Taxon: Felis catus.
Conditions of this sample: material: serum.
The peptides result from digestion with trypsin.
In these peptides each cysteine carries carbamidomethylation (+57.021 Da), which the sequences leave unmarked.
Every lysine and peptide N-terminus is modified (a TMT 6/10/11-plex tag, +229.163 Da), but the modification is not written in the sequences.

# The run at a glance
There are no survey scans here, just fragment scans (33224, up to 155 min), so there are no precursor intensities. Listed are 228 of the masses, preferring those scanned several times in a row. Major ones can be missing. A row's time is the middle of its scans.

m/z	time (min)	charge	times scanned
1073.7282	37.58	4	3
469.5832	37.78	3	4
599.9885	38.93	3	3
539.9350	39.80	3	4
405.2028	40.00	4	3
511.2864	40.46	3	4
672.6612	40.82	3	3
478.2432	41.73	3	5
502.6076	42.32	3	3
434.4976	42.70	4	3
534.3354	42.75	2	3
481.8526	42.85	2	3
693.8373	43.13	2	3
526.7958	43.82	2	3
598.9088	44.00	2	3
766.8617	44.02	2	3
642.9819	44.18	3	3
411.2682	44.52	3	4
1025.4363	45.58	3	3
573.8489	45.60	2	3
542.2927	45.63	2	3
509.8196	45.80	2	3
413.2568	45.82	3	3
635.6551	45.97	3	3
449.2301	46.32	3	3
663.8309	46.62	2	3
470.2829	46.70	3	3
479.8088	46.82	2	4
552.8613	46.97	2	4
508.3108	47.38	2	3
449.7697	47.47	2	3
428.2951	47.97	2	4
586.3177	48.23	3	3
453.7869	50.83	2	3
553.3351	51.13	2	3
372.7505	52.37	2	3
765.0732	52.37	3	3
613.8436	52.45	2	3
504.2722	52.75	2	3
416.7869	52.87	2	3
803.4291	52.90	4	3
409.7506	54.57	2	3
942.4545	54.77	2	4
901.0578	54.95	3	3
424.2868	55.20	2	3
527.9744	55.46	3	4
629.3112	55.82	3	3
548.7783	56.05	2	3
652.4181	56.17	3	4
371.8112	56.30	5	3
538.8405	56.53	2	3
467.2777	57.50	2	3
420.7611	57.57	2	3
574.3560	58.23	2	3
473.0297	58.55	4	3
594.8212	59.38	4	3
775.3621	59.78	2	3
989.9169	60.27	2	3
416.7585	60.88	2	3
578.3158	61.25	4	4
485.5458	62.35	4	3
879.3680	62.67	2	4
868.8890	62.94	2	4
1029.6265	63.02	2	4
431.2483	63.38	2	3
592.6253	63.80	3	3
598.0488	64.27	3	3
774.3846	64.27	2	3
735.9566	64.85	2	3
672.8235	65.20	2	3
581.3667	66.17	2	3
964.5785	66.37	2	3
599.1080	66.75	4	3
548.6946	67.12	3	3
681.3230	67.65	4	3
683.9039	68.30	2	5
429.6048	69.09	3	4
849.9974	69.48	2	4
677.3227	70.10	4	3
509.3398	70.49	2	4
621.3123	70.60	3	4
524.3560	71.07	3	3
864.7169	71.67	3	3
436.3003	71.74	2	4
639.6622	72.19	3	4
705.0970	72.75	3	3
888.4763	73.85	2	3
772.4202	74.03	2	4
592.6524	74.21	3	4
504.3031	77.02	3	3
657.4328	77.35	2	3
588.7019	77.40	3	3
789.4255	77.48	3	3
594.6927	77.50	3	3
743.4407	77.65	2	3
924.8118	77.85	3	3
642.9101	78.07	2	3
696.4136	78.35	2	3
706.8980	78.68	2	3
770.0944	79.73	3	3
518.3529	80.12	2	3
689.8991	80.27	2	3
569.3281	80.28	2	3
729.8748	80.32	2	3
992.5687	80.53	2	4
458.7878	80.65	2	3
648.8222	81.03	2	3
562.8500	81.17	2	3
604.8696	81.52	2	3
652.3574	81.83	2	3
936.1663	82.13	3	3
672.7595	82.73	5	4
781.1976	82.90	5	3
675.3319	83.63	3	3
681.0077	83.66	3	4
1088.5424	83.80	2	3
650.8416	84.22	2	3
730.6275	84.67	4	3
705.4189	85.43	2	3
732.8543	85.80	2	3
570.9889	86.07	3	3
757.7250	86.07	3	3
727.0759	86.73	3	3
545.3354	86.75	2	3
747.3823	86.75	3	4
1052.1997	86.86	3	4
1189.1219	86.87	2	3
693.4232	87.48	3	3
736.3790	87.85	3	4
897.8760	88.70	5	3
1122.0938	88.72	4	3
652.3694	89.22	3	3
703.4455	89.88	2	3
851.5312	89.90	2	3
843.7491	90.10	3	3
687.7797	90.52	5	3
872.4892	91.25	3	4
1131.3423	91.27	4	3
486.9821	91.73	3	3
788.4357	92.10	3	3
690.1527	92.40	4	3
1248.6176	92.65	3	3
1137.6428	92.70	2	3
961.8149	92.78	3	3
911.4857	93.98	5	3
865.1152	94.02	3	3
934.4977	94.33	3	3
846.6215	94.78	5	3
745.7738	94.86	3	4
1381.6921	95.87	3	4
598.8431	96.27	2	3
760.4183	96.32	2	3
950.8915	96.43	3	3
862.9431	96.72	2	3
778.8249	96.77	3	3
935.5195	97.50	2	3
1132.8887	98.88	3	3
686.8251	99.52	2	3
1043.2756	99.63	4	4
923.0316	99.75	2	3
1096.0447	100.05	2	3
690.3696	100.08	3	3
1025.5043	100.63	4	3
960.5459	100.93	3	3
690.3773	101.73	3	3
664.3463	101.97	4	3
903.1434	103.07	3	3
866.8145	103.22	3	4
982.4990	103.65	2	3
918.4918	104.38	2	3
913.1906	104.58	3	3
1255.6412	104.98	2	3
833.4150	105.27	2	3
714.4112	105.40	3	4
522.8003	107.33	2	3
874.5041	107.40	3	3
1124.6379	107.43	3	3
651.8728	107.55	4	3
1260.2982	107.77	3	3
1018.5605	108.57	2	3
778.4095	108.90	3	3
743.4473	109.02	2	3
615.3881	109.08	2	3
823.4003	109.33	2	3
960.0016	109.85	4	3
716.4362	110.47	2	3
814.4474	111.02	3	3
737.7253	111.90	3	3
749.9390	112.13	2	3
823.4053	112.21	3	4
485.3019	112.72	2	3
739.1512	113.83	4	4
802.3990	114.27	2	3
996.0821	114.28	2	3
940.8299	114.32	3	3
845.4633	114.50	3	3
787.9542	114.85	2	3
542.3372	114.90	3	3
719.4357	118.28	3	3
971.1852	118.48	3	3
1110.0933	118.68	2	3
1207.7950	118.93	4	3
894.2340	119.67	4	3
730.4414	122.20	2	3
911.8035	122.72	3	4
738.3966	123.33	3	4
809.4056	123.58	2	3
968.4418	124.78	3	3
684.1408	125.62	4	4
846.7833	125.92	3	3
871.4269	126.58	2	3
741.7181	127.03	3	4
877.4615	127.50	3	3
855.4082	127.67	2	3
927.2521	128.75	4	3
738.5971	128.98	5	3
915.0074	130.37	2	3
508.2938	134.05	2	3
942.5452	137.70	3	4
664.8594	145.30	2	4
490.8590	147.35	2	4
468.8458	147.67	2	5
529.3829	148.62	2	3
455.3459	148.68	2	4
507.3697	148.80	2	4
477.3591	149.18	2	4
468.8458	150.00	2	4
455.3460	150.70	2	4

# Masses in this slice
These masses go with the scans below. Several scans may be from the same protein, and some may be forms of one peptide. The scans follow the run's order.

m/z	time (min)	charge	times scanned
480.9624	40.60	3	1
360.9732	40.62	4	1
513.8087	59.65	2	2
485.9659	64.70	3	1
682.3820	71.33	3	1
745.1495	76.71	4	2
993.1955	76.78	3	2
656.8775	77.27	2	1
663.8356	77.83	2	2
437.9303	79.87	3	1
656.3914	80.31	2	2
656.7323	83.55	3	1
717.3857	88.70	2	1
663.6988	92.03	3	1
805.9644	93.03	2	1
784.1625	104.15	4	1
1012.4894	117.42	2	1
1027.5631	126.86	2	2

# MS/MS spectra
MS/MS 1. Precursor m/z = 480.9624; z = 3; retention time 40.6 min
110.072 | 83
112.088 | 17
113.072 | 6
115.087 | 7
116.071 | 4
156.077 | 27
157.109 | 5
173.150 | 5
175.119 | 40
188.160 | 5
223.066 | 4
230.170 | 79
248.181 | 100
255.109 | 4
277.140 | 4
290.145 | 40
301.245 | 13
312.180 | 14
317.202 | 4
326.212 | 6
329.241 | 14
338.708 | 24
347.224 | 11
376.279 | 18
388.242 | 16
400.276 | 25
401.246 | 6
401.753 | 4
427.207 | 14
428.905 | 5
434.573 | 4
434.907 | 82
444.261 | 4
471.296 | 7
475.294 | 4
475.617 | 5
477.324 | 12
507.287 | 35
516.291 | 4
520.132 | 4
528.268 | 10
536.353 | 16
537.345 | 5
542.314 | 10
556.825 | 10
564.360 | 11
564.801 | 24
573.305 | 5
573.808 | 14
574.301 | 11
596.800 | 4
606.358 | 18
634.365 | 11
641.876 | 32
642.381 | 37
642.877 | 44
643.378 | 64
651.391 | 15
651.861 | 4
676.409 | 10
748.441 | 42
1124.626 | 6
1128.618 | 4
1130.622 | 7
Peak labels:
376.279: y1 +K
477.324: y2 +T
564.360: y3 +S
651.391: y4 +S
748.441: y5 +P
556.825: y8^2+ +AHR
329.241: b1 +V
400.276: b2 +A
347.224: b4^2+ +HR
634.365: y4-NH3
444.261: y6-NH3^2+
676.409: b4-NH3
338.708: b4-NH3^2+
301.245: a1
475.294: precursor-NH3^3+
110.072: imm H
112.088: imm R-NH3
230.170: cleaved tag
Peptide candidates:
* VAHRPSSTK 99%
Source protein: IgG constant region (A0A291NHE9)

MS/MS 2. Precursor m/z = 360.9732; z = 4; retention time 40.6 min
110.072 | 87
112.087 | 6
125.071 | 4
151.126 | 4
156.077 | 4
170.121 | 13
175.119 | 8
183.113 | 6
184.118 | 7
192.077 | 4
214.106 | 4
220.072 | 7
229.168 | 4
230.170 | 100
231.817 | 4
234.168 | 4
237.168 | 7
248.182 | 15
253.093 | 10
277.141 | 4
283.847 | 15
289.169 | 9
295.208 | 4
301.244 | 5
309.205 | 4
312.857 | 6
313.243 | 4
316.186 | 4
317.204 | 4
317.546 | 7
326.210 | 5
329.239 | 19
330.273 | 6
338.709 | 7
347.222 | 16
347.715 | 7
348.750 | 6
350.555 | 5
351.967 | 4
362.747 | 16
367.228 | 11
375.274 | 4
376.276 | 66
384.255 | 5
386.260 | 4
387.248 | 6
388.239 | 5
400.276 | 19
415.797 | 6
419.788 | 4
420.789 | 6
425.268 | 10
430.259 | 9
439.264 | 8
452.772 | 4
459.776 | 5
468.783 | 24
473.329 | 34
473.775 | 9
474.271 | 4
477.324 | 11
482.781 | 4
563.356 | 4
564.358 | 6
Same neutral mass as scan 1, in a different charge state and at about the same time. Recurring here: scan 1's b1, b2, b4^2+, y1, y2 and y3.
Peak labels:
376.276: y1 +K
477.324: y2 +T
564.358: y3 +S
452.772: y6^2+ +RPS
329.239: b1 +V
400.276: b2 +A
347.222: b4^2+ +HR
231.817: b4^3+
439.264: b6^2+ +PS
482.781: b7^2+ +S
338.709: b4-NH3^2+
430.259: b6-H2O^2+
473.775: b7-H2O^2+
474.271: b7-NH3^2+
301.244: a1
110.072: imm H
112.087: imm R-NH3
230.170: cleaved tag
Peptide candidates:
* VAHRPSSTK 99%
Source protein: IgG constant region (A0A291NHE9)

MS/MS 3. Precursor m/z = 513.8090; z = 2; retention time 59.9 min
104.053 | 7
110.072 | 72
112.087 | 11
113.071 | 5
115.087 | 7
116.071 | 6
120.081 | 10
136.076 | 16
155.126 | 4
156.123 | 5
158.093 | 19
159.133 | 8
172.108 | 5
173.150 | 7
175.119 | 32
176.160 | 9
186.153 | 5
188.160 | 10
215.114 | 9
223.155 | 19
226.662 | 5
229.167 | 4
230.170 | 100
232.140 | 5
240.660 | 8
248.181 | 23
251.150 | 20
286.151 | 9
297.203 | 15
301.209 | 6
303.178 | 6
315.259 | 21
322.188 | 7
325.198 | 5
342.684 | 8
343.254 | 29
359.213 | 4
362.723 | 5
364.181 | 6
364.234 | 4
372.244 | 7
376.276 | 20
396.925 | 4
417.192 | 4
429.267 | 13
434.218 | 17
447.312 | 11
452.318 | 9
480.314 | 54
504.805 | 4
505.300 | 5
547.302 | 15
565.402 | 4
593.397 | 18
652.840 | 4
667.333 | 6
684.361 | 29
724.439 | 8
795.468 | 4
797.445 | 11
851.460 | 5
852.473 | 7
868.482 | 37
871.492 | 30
Peak labels:
175.119: y1 +R
232.140: y2 +G
303.178: y3 +A
434.218: y4 +M
547.302: y5 +L
684.361: y6 +H
342.684: y6^2+
343.254: b1 +I
480.314: b2 +H
593.397: b3 +L
724.439: b4 +M
362.723: b4^2+
795.468: b5 +A
158.093: y1-NH3
215.114: y2-NH3
286.151: y3-NH3
417.192: y4-NH3
667.333: y6-NH3
315.259: a1
452.318: a2
565.402: a3
504.805: precursor-H2O^2+
505.300: precursor-NH3^2+
223.155: int(HL-CO)
251.150: int(HL)
104.053: imm M
110.072: imm H
112.087: imm R-NH3
230.170: cleaved tag
Peptide candidates:
* IHLMAGR 99%
Source protein: Hydroxypyruvate isomerase (putative) (HYI, A0ABI8AF89)

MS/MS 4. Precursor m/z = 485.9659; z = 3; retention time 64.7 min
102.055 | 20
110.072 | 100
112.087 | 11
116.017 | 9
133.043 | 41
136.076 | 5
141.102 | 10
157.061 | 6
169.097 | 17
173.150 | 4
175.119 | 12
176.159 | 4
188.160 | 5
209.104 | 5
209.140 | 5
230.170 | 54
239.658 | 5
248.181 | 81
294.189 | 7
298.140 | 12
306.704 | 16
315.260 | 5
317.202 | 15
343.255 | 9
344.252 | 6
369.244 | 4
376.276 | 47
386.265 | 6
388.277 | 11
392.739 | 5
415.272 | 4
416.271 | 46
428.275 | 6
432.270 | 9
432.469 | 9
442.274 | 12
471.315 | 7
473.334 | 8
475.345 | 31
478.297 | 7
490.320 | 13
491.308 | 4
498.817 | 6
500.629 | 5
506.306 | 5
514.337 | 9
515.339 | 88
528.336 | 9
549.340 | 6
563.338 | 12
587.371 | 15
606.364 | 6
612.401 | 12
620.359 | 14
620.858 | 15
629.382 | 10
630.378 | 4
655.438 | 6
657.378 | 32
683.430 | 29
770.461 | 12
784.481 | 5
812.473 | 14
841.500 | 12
Peak labels:
175.119: y1 +R
515.339: y4 +RAL
683.430: y6 +PA
491.308: y9^2+ +RAA
317.202: b1 +S
416.271: b2 +V
388.277: a2
112.087: imm R-NH3
230.170: cleaved tag
Peptide candidates:
* SVGRAAPARALR with an M+2 precursor 55%
* QGLPIPARAFR with an M+1 precursor 10%
* SVPGSTPLRRR with an M+1 precursor 5%
Source protein: Rho guanine nucleotide exchange factor 37 (ARHGEF37, A0ABI7Z7L3), if the peptide is right

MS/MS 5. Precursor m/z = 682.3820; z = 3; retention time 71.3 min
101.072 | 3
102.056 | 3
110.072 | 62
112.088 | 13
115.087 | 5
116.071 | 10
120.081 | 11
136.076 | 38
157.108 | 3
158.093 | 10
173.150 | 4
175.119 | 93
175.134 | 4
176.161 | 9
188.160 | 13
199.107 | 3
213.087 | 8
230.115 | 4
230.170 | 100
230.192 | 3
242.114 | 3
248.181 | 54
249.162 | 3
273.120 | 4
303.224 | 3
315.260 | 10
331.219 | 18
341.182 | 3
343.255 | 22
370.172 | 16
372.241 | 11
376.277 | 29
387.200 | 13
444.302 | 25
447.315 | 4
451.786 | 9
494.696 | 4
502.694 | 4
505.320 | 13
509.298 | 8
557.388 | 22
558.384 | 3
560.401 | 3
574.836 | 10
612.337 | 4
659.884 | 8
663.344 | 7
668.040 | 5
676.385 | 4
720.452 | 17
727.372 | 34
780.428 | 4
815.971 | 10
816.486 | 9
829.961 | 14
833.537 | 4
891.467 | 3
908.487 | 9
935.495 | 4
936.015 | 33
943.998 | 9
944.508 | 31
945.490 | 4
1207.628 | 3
Peak labels:
175.119: y1 +R
387.200: y3 +PD
727.372: y7
663.344: y12^2+
331.219: b1 +T
444.302: b2 +I
557.388: b3 +I
720.452: b4 +Y
833.537: b5 +L
659.884: b9^2+
780.428: b12^2+ +PSG
829.961: b13^2+ +V
936.015: b15^2+ +PD
157.108: y1-H2O
158.093: y1-NH3
273.120: y2-NH3
370.172: y3-NH3
303.224: a1
676.385: precursor-H2O^3+
213.087: int(PD)
242.114: int(PSG)
341.182: int(PSGV)
112.088: imm R-NH3
136.076: imm Y
230.170: cleaved tag
Peptide candidates:
* TIIYLNSNR[+14.0157]PSGVPDR 85%
Source protein: Ig lambda variable (A0A291NH71)

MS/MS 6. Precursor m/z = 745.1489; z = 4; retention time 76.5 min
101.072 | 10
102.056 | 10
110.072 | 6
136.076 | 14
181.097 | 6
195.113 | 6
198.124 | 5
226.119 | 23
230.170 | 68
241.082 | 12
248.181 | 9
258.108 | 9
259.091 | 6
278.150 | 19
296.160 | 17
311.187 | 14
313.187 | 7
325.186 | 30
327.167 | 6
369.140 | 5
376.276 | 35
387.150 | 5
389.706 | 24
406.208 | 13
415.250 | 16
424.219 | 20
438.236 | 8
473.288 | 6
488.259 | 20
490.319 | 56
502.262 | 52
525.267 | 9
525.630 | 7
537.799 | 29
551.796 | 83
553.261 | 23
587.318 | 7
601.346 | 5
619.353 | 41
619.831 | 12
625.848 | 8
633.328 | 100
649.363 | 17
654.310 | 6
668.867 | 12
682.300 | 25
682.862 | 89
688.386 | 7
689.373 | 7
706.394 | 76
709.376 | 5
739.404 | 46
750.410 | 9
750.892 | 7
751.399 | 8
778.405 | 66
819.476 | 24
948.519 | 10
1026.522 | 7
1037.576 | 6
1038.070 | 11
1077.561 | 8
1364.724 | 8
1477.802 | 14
Peak labels:
376.276: y1 +K
490.319: y2 +N
706.394: y4 +SE
819.476: y5 +L
948.519: y6 +E
1077.561: y7 +E
750.892: y11^2+
415.250: b2 +GQ
649.363: b4 +PH
325.186: b4^2+
778.405: b5 +E
389.706: b5^2+
438.236: b6^2+ +P
502.262: b7^2+ +Q
551.796: b8^2+ +V
633.328: b9^2+ +Y
1364.724: b10 +V
682.862: b10^2+
1477.802: b11 +L
739.404: b11^2+
473.288: y2-NH3
601.346: y3-H2O
688.386: y4-H2O
689.373: y4-NH3
750.410: a5
195.113: int(PP)
198.124: int(QP-CO)
226.119: int(QP)
241.082: int(EE-H2O)
258.108: int(QE)
259.091: int(EE)
278.150: int(PPT-H2O)
296.160: int(PPT)
327.167: int(PTQ)
369.140: int(QEE-H2O)
387.150: int(QEE)
424.219: int(PPTQ)
553.261: int(PPTQE)
587.318: int(PQVYV)
682.300: int(PPTQEE)
101.072: imm Q
102.056: imm E
110.072: imm H
136.076: imm Y
230.170: cleaved tag
751.399: y11^2+ isotope
Peptide candidates:
* GQPHEPQVYVLPPTQEELSENK 99%
Source protein: IgG constant region (A0A291NHE9)

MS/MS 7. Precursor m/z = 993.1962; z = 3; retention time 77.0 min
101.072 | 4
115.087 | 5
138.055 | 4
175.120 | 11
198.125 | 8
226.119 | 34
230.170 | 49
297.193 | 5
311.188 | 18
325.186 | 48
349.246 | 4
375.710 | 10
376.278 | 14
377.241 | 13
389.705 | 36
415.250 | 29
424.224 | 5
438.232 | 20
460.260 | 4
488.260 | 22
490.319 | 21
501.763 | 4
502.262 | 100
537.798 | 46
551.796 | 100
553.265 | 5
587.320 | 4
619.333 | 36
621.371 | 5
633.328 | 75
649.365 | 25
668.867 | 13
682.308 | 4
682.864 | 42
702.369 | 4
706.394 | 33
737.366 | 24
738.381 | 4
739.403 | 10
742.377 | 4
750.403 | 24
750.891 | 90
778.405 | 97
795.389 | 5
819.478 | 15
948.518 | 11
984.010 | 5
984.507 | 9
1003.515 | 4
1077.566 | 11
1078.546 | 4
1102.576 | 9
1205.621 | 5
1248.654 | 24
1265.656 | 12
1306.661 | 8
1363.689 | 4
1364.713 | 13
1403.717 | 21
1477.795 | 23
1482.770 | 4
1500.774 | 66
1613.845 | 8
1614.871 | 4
The same neutral mass as scan 6, in a different charge state. Shared peaks include scan 6's b11^2+, y1, y2, y4, y5, y6, y7 and y11^2+.
Peak labels:
376.278: y1 +K
490.319: y2 +N
706.394: y4 +SE
819.478: y5 +L
948.518: y6 +E
1077.566: y7 +E
1205.621: y8 +Q
1306.661: y9 +T
1403.717: y10 +P
702.369: y10^2+
1500.774: y11 +P
750.891: y11^2+
1613.845: y12 +L
415.250: b2 +GQ
649.365: b4 +PH
325.186: b4^2+
778.405: b5 +E
389.705: b5^2+
438.232: b6^2+ +P
1003.515: b7 +Q
502.262: b7^2+
1102.576: b8 +V
551.796: b8^2+
1265.656: b9 +Y
633.328: b9^2+
1364.713: b10 +V
682.864: b10^2+
1477.795: b11 +L
739.403: b11^2+
1482.770: y11-H2O
742.377: y11-NH3^2+
621.371: a4
198.125: int(QP-CO)
226.119: int(QP)
553.265: int(PPTQE)
587.320: int(PQVYV)
682.308: int(PPTQEE)
101.072: imm Q
230.170: cleaved tag
Peptide candidates:
* GQPHEPQVYVLPPTQEELSENK 99%
Source protein: IgG constant region (A0A291NHE9)

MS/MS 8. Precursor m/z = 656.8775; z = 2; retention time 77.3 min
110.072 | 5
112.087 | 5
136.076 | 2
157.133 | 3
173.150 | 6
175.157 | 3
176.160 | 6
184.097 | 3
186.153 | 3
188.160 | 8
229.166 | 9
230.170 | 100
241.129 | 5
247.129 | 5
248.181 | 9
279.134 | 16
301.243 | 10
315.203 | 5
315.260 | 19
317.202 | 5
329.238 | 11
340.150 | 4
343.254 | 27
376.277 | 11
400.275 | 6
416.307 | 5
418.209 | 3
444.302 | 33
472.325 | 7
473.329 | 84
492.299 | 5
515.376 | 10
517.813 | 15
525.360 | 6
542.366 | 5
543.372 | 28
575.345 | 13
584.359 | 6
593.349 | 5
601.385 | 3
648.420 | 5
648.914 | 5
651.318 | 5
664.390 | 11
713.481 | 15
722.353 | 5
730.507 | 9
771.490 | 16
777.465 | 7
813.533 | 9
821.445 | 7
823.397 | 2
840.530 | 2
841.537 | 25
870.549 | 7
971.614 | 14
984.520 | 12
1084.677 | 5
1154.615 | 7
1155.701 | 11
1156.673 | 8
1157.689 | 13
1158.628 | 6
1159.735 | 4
Peak labels:
279.134: y2 +PY
821.445: y7
984.520: y8 +Y
329.238: b1 +V
492.299: b2 +Y
593.349: b3 +T
664.390: b4 +A
777.465: b5 +L
517.813: b7^2+ +TR
418.209: y3-NH3
575.345: b3-H2O
301.243: a1
112.087: imm R-NH3
136.076: imm Y
230.170: cleaved tag
Peptide candidates:
* VYTALTRPY 99%
Source protein: Pentraxin family member (CRP, A0ABI7XJI2)

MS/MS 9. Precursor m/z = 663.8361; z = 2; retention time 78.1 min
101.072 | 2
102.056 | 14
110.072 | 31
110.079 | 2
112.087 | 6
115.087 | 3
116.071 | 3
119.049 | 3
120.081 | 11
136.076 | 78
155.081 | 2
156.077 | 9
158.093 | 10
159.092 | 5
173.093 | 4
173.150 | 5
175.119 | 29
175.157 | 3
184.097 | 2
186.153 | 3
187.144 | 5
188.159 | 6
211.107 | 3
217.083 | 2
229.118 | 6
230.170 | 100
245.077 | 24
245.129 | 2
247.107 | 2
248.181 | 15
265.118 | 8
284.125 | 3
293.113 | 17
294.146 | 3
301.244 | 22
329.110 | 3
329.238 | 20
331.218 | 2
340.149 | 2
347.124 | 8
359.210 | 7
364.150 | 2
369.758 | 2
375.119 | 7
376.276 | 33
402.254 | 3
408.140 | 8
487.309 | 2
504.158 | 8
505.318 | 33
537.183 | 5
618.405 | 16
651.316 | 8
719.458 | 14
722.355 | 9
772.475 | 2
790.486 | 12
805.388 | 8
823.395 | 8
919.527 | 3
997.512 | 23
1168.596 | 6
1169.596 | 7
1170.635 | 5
Peak labels: none made
Peptide candidates: not identified

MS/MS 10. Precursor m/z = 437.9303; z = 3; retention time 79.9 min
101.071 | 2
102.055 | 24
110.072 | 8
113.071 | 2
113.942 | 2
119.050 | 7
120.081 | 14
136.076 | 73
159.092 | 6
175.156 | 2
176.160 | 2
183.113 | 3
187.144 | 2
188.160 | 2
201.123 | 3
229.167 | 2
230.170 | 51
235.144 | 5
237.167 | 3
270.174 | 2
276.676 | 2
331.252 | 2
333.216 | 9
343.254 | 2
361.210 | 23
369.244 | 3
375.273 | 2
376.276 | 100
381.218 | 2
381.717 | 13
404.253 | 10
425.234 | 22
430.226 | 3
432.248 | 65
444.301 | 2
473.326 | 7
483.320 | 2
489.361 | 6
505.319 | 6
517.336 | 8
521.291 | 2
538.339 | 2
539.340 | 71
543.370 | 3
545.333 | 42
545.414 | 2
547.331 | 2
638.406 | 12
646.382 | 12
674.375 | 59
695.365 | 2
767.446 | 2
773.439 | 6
Peak labels:
376.276: y1 +K
539.340: y2 +Y
270.174: y2^2+
638.406: y3 +V
767.446: y4 +E
361.210: b1 +M
432.248: b2 +A
545.333: b3 +L
674.375: b4 +E
773.439: b5 +V
333.216: a1
404.253: a2
517.336: a3
646.382: a4
102.055: imm E
136.076: imm Y
230.170: cleaved tag
Peptide candidates:
* MALEVYK 99%
Source protein: Sushi domain-containing protein (GM2A, A0ABI7W880)

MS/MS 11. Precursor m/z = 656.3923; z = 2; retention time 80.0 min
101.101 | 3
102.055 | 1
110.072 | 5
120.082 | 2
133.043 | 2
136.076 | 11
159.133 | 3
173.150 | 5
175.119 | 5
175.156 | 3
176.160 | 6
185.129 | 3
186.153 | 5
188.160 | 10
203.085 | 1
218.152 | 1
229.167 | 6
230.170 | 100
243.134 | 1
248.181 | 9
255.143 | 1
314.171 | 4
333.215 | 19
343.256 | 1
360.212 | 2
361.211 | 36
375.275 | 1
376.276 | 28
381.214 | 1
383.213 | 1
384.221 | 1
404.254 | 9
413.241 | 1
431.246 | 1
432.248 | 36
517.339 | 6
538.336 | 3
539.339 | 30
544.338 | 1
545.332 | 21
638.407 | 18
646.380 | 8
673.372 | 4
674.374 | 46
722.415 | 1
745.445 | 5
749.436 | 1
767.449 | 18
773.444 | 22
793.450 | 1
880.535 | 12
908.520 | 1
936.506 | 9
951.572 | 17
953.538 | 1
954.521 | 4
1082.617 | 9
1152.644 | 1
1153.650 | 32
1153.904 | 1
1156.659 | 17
Same neutral mass as scan 10, in a different charge state and at about the same time. Shared peaks include scan 10's b2, b3, b4, b5, y1, y2, y3 and y4.
Peak labels:
376.276: y1 +K
539.339: y2 +Y
638.407: y3 +V
767.449: y4 +E
880.535: y5 +L
951.572: y6 +A
361.211: b1 +M
432.248: b2 +A
545.332: b3 +L
674.374: b4 +E
773.444: b5 +V
936.506: b6 +Y
749.436: y4-H2O
333.215: a1
404.254: a2
517.339: a3
646.380: a4
745.445: a5
185.129: int(AL)
243.134: int(LE)
314.171: int(ALE)
413.241: int(ALEV)
102.055: imm E
136.076: imm Y
230.170: cleaved tag
Peptide candidates:
* MALEVYK 99%
Source protein: Sushi domain-containing protein (GM2A, A0ABI7W880)

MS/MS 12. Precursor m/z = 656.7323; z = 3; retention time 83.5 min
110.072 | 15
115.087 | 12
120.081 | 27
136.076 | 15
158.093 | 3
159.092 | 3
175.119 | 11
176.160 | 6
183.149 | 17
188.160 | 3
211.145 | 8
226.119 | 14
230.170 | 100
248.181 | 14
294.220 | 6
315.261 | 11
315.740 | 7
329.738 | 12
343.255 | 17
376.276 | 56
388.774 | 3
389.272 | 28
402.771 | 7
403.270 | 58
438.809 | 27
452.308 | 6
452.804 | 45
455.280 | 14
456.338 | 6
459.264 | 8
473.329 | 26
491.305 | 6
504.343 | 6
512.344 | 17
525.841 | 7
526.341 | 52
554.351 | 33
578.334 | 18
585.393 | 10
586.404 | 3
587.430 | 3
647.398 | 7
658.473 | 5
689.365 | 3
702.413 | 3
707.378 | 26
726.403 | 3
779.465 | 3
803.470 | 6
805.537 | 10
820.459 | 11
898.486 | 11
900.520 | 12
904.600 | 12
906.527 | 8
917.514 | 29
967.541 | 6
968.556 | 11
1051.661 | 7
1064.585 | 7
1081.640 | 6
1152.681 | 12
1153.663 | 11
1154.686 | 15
Peak labels:
376.276: y1 +K
491.305: y2 +D
578.334: y3 +S
707.378: y4 +E
820.459: y5 +I
917.514: y6 +P
459.264: y6^2+
1064.585: y7 +F
587.430: b1 +K
294.220: b1^2+
658.473: b2 +A
329.738: b2^2+
805.537: b3 +F
403.270: b3^2+
904.600: b4 +V
452.804: b4^2+
1051.661: b5 +F
526.341: b5^2+
689.365: y4-H2O
183.149: int(PI-CO)
211.145: int(PI)
120.081: imm F
230.170: cleaved tag
Peptide candidates:
* KAFVFPIESDK 99%
Source protein: Pentraxin family member (CRP, A0ABI7XJI2)

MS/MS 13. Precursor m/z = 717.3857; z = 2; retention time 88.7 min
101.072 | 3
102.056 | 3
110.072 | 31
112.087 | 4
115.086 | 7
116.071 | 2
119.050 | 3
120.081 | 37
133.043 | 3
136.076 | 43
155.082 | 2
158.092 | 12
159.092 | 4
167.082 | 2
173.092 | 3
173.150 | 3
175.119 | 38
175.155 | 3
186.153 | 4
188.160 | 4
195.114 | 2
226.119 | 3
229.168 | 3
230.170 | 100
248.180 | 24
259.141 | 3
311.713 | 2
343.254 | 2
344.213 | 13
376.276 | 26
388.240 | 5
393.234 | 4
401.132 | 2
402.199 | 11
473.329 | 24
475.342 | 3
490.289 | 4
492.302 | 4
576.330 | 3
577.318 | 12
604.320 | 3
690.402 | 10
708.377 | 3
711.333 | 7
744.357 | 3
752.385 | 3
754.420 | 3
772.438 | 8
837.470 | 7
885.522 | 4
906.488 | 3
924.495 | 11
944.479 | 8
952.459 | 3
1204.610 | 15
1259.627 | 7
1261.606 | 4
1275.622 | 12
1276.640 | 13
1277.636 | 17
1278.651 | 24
Peak labels:
175.119: y1 +R
744.357: y6
944.479: y8 +SL
490.289: b2 +PY
577.318: b3 +S
690.402: b4 +L
837.470: b5 +F
924.495: b6 +S
1259.627: b9 +YAT
158.092: y1-NH3
259.141: y2-NH3
906.488: b6-H2O
708.377: precursor-H2O^2+
112.087: imm R-NH3
120.081: imm F
136.076: imm Y
230.170: cleaved tag
Peptide candidates:
* PYSLFSYATR 99%
Source protein: Pentraxin family member (CRP, A0ABI7XJI2)

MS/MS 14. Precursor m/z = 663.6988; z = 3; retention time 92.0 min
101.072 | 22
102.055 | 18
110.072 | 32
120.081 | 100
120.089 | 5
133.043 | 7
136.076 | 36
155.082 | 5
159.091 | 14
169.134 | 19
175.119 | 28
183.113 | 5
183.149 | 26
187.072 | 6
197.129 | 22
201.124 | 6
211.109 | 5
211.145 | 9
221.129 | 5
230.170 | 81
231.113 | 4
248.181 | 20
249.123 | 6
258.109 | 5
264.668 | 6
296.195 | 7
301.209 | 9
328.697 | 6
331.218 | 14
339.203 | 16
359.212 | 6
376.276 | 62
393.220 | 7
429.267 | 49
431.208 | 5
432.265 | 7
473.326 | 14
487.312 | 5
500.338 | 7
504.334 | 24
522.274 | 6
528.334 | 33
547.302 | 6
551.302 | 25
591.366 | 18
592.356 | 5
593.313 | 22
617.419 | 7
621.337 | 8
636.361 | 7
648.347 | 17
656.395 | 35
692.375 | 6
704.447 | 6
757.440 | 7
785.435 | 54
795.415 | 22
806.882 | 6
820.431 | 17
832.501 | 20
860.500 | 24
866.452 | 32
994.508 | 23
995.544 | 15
Peak labels:
175.119: y1 +R
547.302: y4 +VCL
648.347: y5 +T
795.415: y6 +F
866.452: y7 +A
994.508: y8 +Q
301.209: b1 +A
429.267: b2 +Q
528.334: b3 +V
656.395: b4 +Q
785.435: b5 +E
431.208: y3-NH3
500.338: a3
757.440: a5
339.203: int(PLQ)
101.072: imm Q
102.055: imm E
120.081: imm F
133.043: imm C(cam)
230.170: cleaved tag
Peptide candidates:
* AQVQEPLQAFTVCLR 99%
Source protein: Pentraxin family member (CRP, A0ABI7XJI2)

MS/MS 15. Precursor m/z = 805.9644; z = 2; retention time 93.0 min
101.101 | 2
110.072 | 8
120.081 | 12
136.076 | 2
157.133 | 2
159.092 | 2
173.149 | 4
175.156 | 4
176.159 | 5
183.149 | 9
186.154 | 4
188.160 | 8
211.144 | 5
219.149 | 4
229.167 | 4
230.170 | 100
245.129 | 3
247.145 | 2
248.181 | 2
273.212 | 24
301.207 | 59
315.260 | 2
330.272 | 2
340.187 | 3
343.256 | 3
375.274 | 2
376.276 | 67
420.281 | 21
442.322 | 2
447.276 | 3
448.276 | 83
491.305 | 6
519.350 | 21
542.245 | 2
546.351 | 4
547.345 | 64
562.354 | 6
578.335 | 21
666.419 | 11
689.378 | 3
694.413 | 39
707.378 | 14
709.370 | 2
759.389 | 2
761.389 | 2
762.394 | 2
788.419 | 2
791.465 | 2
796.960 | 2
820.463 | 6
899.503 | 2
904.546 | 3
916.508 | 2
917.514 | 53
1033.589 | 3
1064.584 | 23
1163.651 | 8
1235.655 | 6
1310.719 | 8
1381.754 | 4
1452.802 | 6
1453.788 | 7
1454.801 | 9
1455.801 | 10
Compared with scan 12, the neutral mass is about 357.26 Da lighter. Shared peaks include that scan's y1, y2, y3, y4, y5, y6 and y7. Shifted by that mass: that scan's b2 to 301.207 (b1 here), b3 to 448.276 (b2 here), b4 to 547.345 (b3 here), b5 to 694.413 (b4 here).
Peak labels:
376.276: y1 +K
491.305: y2 +D
578.335: y3 +S
707.378: y4 +E
820.463: y5 +I
917.514: y6 +P
1064.584: y7 +F
1163.651: y8 +V
1310.719: y9 +F
301.207: b1 +A
448.276: b2 +F
547.345: b3 +V
694.413: b4 +F
791.465: b5 +P
904.546: b6 +I
1033.589: b7 +E
1235.655: b9 +SD
899.503: y6-H2O
273.212: a1
420.281: a2
519.350: a3
666.419: a4
796.960: precursor-H2O^2+
183.149: int(PI-CO)
211.144: int(PI)
219.149: int(FV-CO)
245.129: int(FP)
247.145: int(FV)
340.187: int(PIE)
542.245: int(PIESD)
120.081: imm F
230.170: cleaved tag
Peptide candidates:
* AFVFPIESDK 99%
Source protein: Pentraxin family member (CRP, A0ABI7XJI2)

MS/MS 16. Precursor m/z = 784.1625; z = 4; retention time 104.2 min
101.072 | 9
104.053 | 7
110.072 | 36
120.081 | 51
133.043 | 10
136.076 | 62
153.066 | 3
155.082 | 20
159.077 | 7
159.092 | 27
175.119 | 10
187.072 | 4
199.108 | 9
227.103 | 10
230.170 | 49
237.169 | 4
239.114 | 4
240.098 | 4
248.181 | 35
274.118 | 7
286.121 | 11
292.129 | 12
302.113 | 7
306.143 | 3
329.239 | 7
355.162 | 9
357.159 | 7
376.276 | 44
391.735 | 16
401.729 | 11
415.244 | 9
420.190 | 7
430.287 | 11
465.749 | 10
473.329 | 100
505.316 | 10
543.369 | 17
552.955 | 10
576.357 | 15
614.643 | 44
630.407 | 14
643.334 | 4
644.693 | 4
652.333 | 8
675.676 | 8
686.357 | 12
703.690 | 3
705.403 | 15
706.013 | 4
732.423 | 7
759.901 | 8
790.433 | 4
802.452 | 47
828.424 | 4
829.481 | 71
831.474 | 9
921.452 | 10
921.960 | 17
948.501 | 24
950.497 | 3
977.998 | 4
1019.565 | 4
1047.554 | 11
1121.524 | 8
Peak labels:
376.276: y1 +K
473.329: y2 +P
237.169: y2^2+
329.239: b1 +V
430.287: b2 +T
543.369: b3 +I
630.407: b4 +S
790.433: b5 +C
948.501: b7 +TG
420.190: int(YQQ)
101.072: imm Q
104.053: imm M
133.043: imm C(cam)
136.076: imm Y
159.092: imm W
230.170: cleaved tag
Peptide candidates:
* VTISCTGVGSSVYWYQQIPGM[+15.9949]TPK 85%
Source protein: Ig lambda variable (A0A291NH71)

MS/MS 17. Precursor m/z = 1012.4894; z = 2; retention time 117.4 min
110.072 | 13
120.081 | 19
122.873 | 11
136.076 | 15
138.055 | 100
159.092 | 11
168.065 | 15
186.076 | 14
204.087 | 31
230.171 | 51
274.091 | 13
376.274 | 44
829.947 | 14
Peak labels: none made
Peptide candidates: no peptide assigned

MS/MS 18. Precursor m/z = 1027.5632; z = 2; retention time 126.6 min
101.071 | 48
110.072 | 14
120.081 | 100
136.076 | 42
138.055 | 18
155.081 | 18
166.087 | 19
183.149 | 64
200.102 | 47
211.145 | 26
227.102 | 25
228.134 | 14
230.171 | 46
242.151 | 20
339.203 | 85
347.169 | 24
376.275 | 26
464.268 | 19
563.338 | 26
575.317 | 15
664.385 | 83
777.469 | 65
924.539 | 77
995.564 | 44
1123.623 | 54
Peak labels:
166.087: y1 +F
575.317: y5
464.268: b2 +SF
563.338: b3 +V
664.385: b4 +T
777.469: b5 +L
924.539: b6 +F
995.564: b7 +A
1123.623: b8 +Q
347.169: y3-H2O
183.149: int(PL-CO)
200.102: int(AQ)
211.145: int(PL)
227.102: int(EP)
228.134: int(QV)
242.151: int(LQ)
339.203: int(PLQ)
101.071: imm Q
120.081: imm F
230.171: cleaved tag
Peptide candidates:
* SFVTLFAQVQEPLQAF 99%
Source protein: Pentraxin family member (CRP, A0ABI7XJI2)

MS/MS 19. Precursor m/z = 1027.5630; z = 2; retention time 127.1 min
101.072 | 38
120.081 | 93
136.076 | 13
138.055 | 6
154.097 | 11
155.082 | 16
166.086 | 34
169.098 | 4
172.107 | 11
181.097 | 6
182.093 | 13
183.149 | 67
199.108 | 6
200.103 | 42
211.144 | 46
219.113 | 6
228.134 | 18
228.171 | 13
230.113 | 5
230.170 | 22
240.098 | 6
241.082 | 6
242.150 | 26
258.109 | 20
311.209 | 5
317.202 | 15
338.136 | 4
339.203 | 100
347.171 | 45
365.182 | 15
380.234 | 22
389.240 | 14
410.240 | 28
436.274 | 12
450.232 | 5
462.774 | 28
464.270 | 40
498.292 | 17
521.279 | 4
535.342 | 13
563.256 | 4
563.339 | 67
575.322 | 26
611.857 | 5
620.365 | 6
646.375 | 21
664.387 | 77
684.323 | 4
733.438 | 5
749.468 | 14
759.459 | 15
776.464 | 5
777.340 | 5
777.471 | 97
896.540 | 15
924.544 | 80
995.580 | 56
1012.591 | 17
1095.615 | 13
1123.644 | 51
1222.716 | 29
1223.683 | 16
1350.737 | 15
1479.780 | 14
Same precursor as scan 18. Shared peaks include that scan's b3, b4, b5, b6, b7, b8, y1 and y5.
Peak labels:
166.086: y1 +F
365.182: y3 +QA
575.322: y5 +PL
317.202: b1 +S
464.270: b2 +F
563.339: b3 +V
664.387: b4 +T
777.471: b5 +L
924.544: b6 +F
995.580: b7 +A
1123.644: b8 +Q
1222.716: b9 +V
219.113: y2-H2O
347.171: y3-H2O
646.375: b4-H2O
759.459: b5-H2O
436.274: a2
535.342: a3
896.540: a6
172.107: int(AQ-CO)
183.149: int(PL-CO)
200.103: int(AQ)
211.144: int(PL)
228.134: int(QV)
230.113: int(QE-CO)
240.098: int(QE-H2O)
242.150: int(LQ)
258.109: int(QE)
339.203: int(PLQ)
410.240: int(PLQA)
101.072: imm Q
120.081: imm F
230.170: cleaved tag
Peptide candidates:
* SFVTLFAQVQEPLQAF 99%
Source protein: Pentraxin family member (CRP, A0ABI7XJI2)

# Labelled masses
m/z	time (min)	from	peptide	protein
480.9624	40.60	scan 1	VAHRPSSTK	IgG constant region (A0A291NHE9)
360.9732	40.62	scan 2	VAHRPSSTK	IgG constant region (A0A291NHE9)
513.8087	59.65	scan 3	IHLMAGR	HYI
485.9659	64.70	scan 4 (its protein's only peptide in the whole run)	SVGRAAPARALR with an M+2 precursor (uncertain)	ARHGEF37, if the peptide is right (rests on one peptide)
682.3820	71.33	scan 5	TIIYLNSNR[+14.0157]PSGVPDR	Ig lambda variable (A0A291NH71)
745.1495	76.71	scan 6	GQPHEPQVYVLPPTQEELSENK	IgG constant region (A0A291NHE9)
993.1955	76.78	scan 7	GQPHEPQVYVLPPTQEELSENK	IgG constant region (A0A291NHE9)
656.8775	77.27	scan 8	VYTALTRPY	CRP
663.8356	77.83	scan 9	unassigned	-
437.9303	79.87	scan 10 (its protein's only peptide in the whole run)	MALEVYK	GM2A (rests on one peptide)
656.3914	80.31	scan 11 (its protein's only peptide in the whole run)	MALEVYK	GM2A (rests on one peptide)
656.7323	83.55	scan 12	KAFVFPIESDK	CRP
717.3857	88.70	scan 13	PYSLFSYATR	CRP
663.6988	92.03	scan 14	AQVQEPLQAFTVCLR	CRP
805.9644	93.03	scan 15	AFVFPIESDK	CRP
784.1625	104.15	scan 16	VTISCTGVGSSVYWYQQIPGM[+15.9949]TPK	Ig lambda variable (A0A291NH71)
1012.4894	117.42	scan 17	unassigned	-
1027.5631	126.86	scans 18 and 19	SFVTLFAQVQEPLQAF	CRP

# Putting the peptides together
- Scans 1, 2, 6 and 7: 2 peptides of IgG constant region (A0A291NHE9). These scans cover residues 74-82 and 216-237 of its 324 residues.
- Scans 5 and 16: 2 peptides of Ig lambda variable (A0A291NH71). These scans cover residues 37-76 of its 186 residues.
- Scans 8, 12, 13, 14, 15, 18 and 19: 6 peptides of Pentraxin family member (CRP, A0ABI7XJI2). These scans cover residues 26-74 of its 223 residues.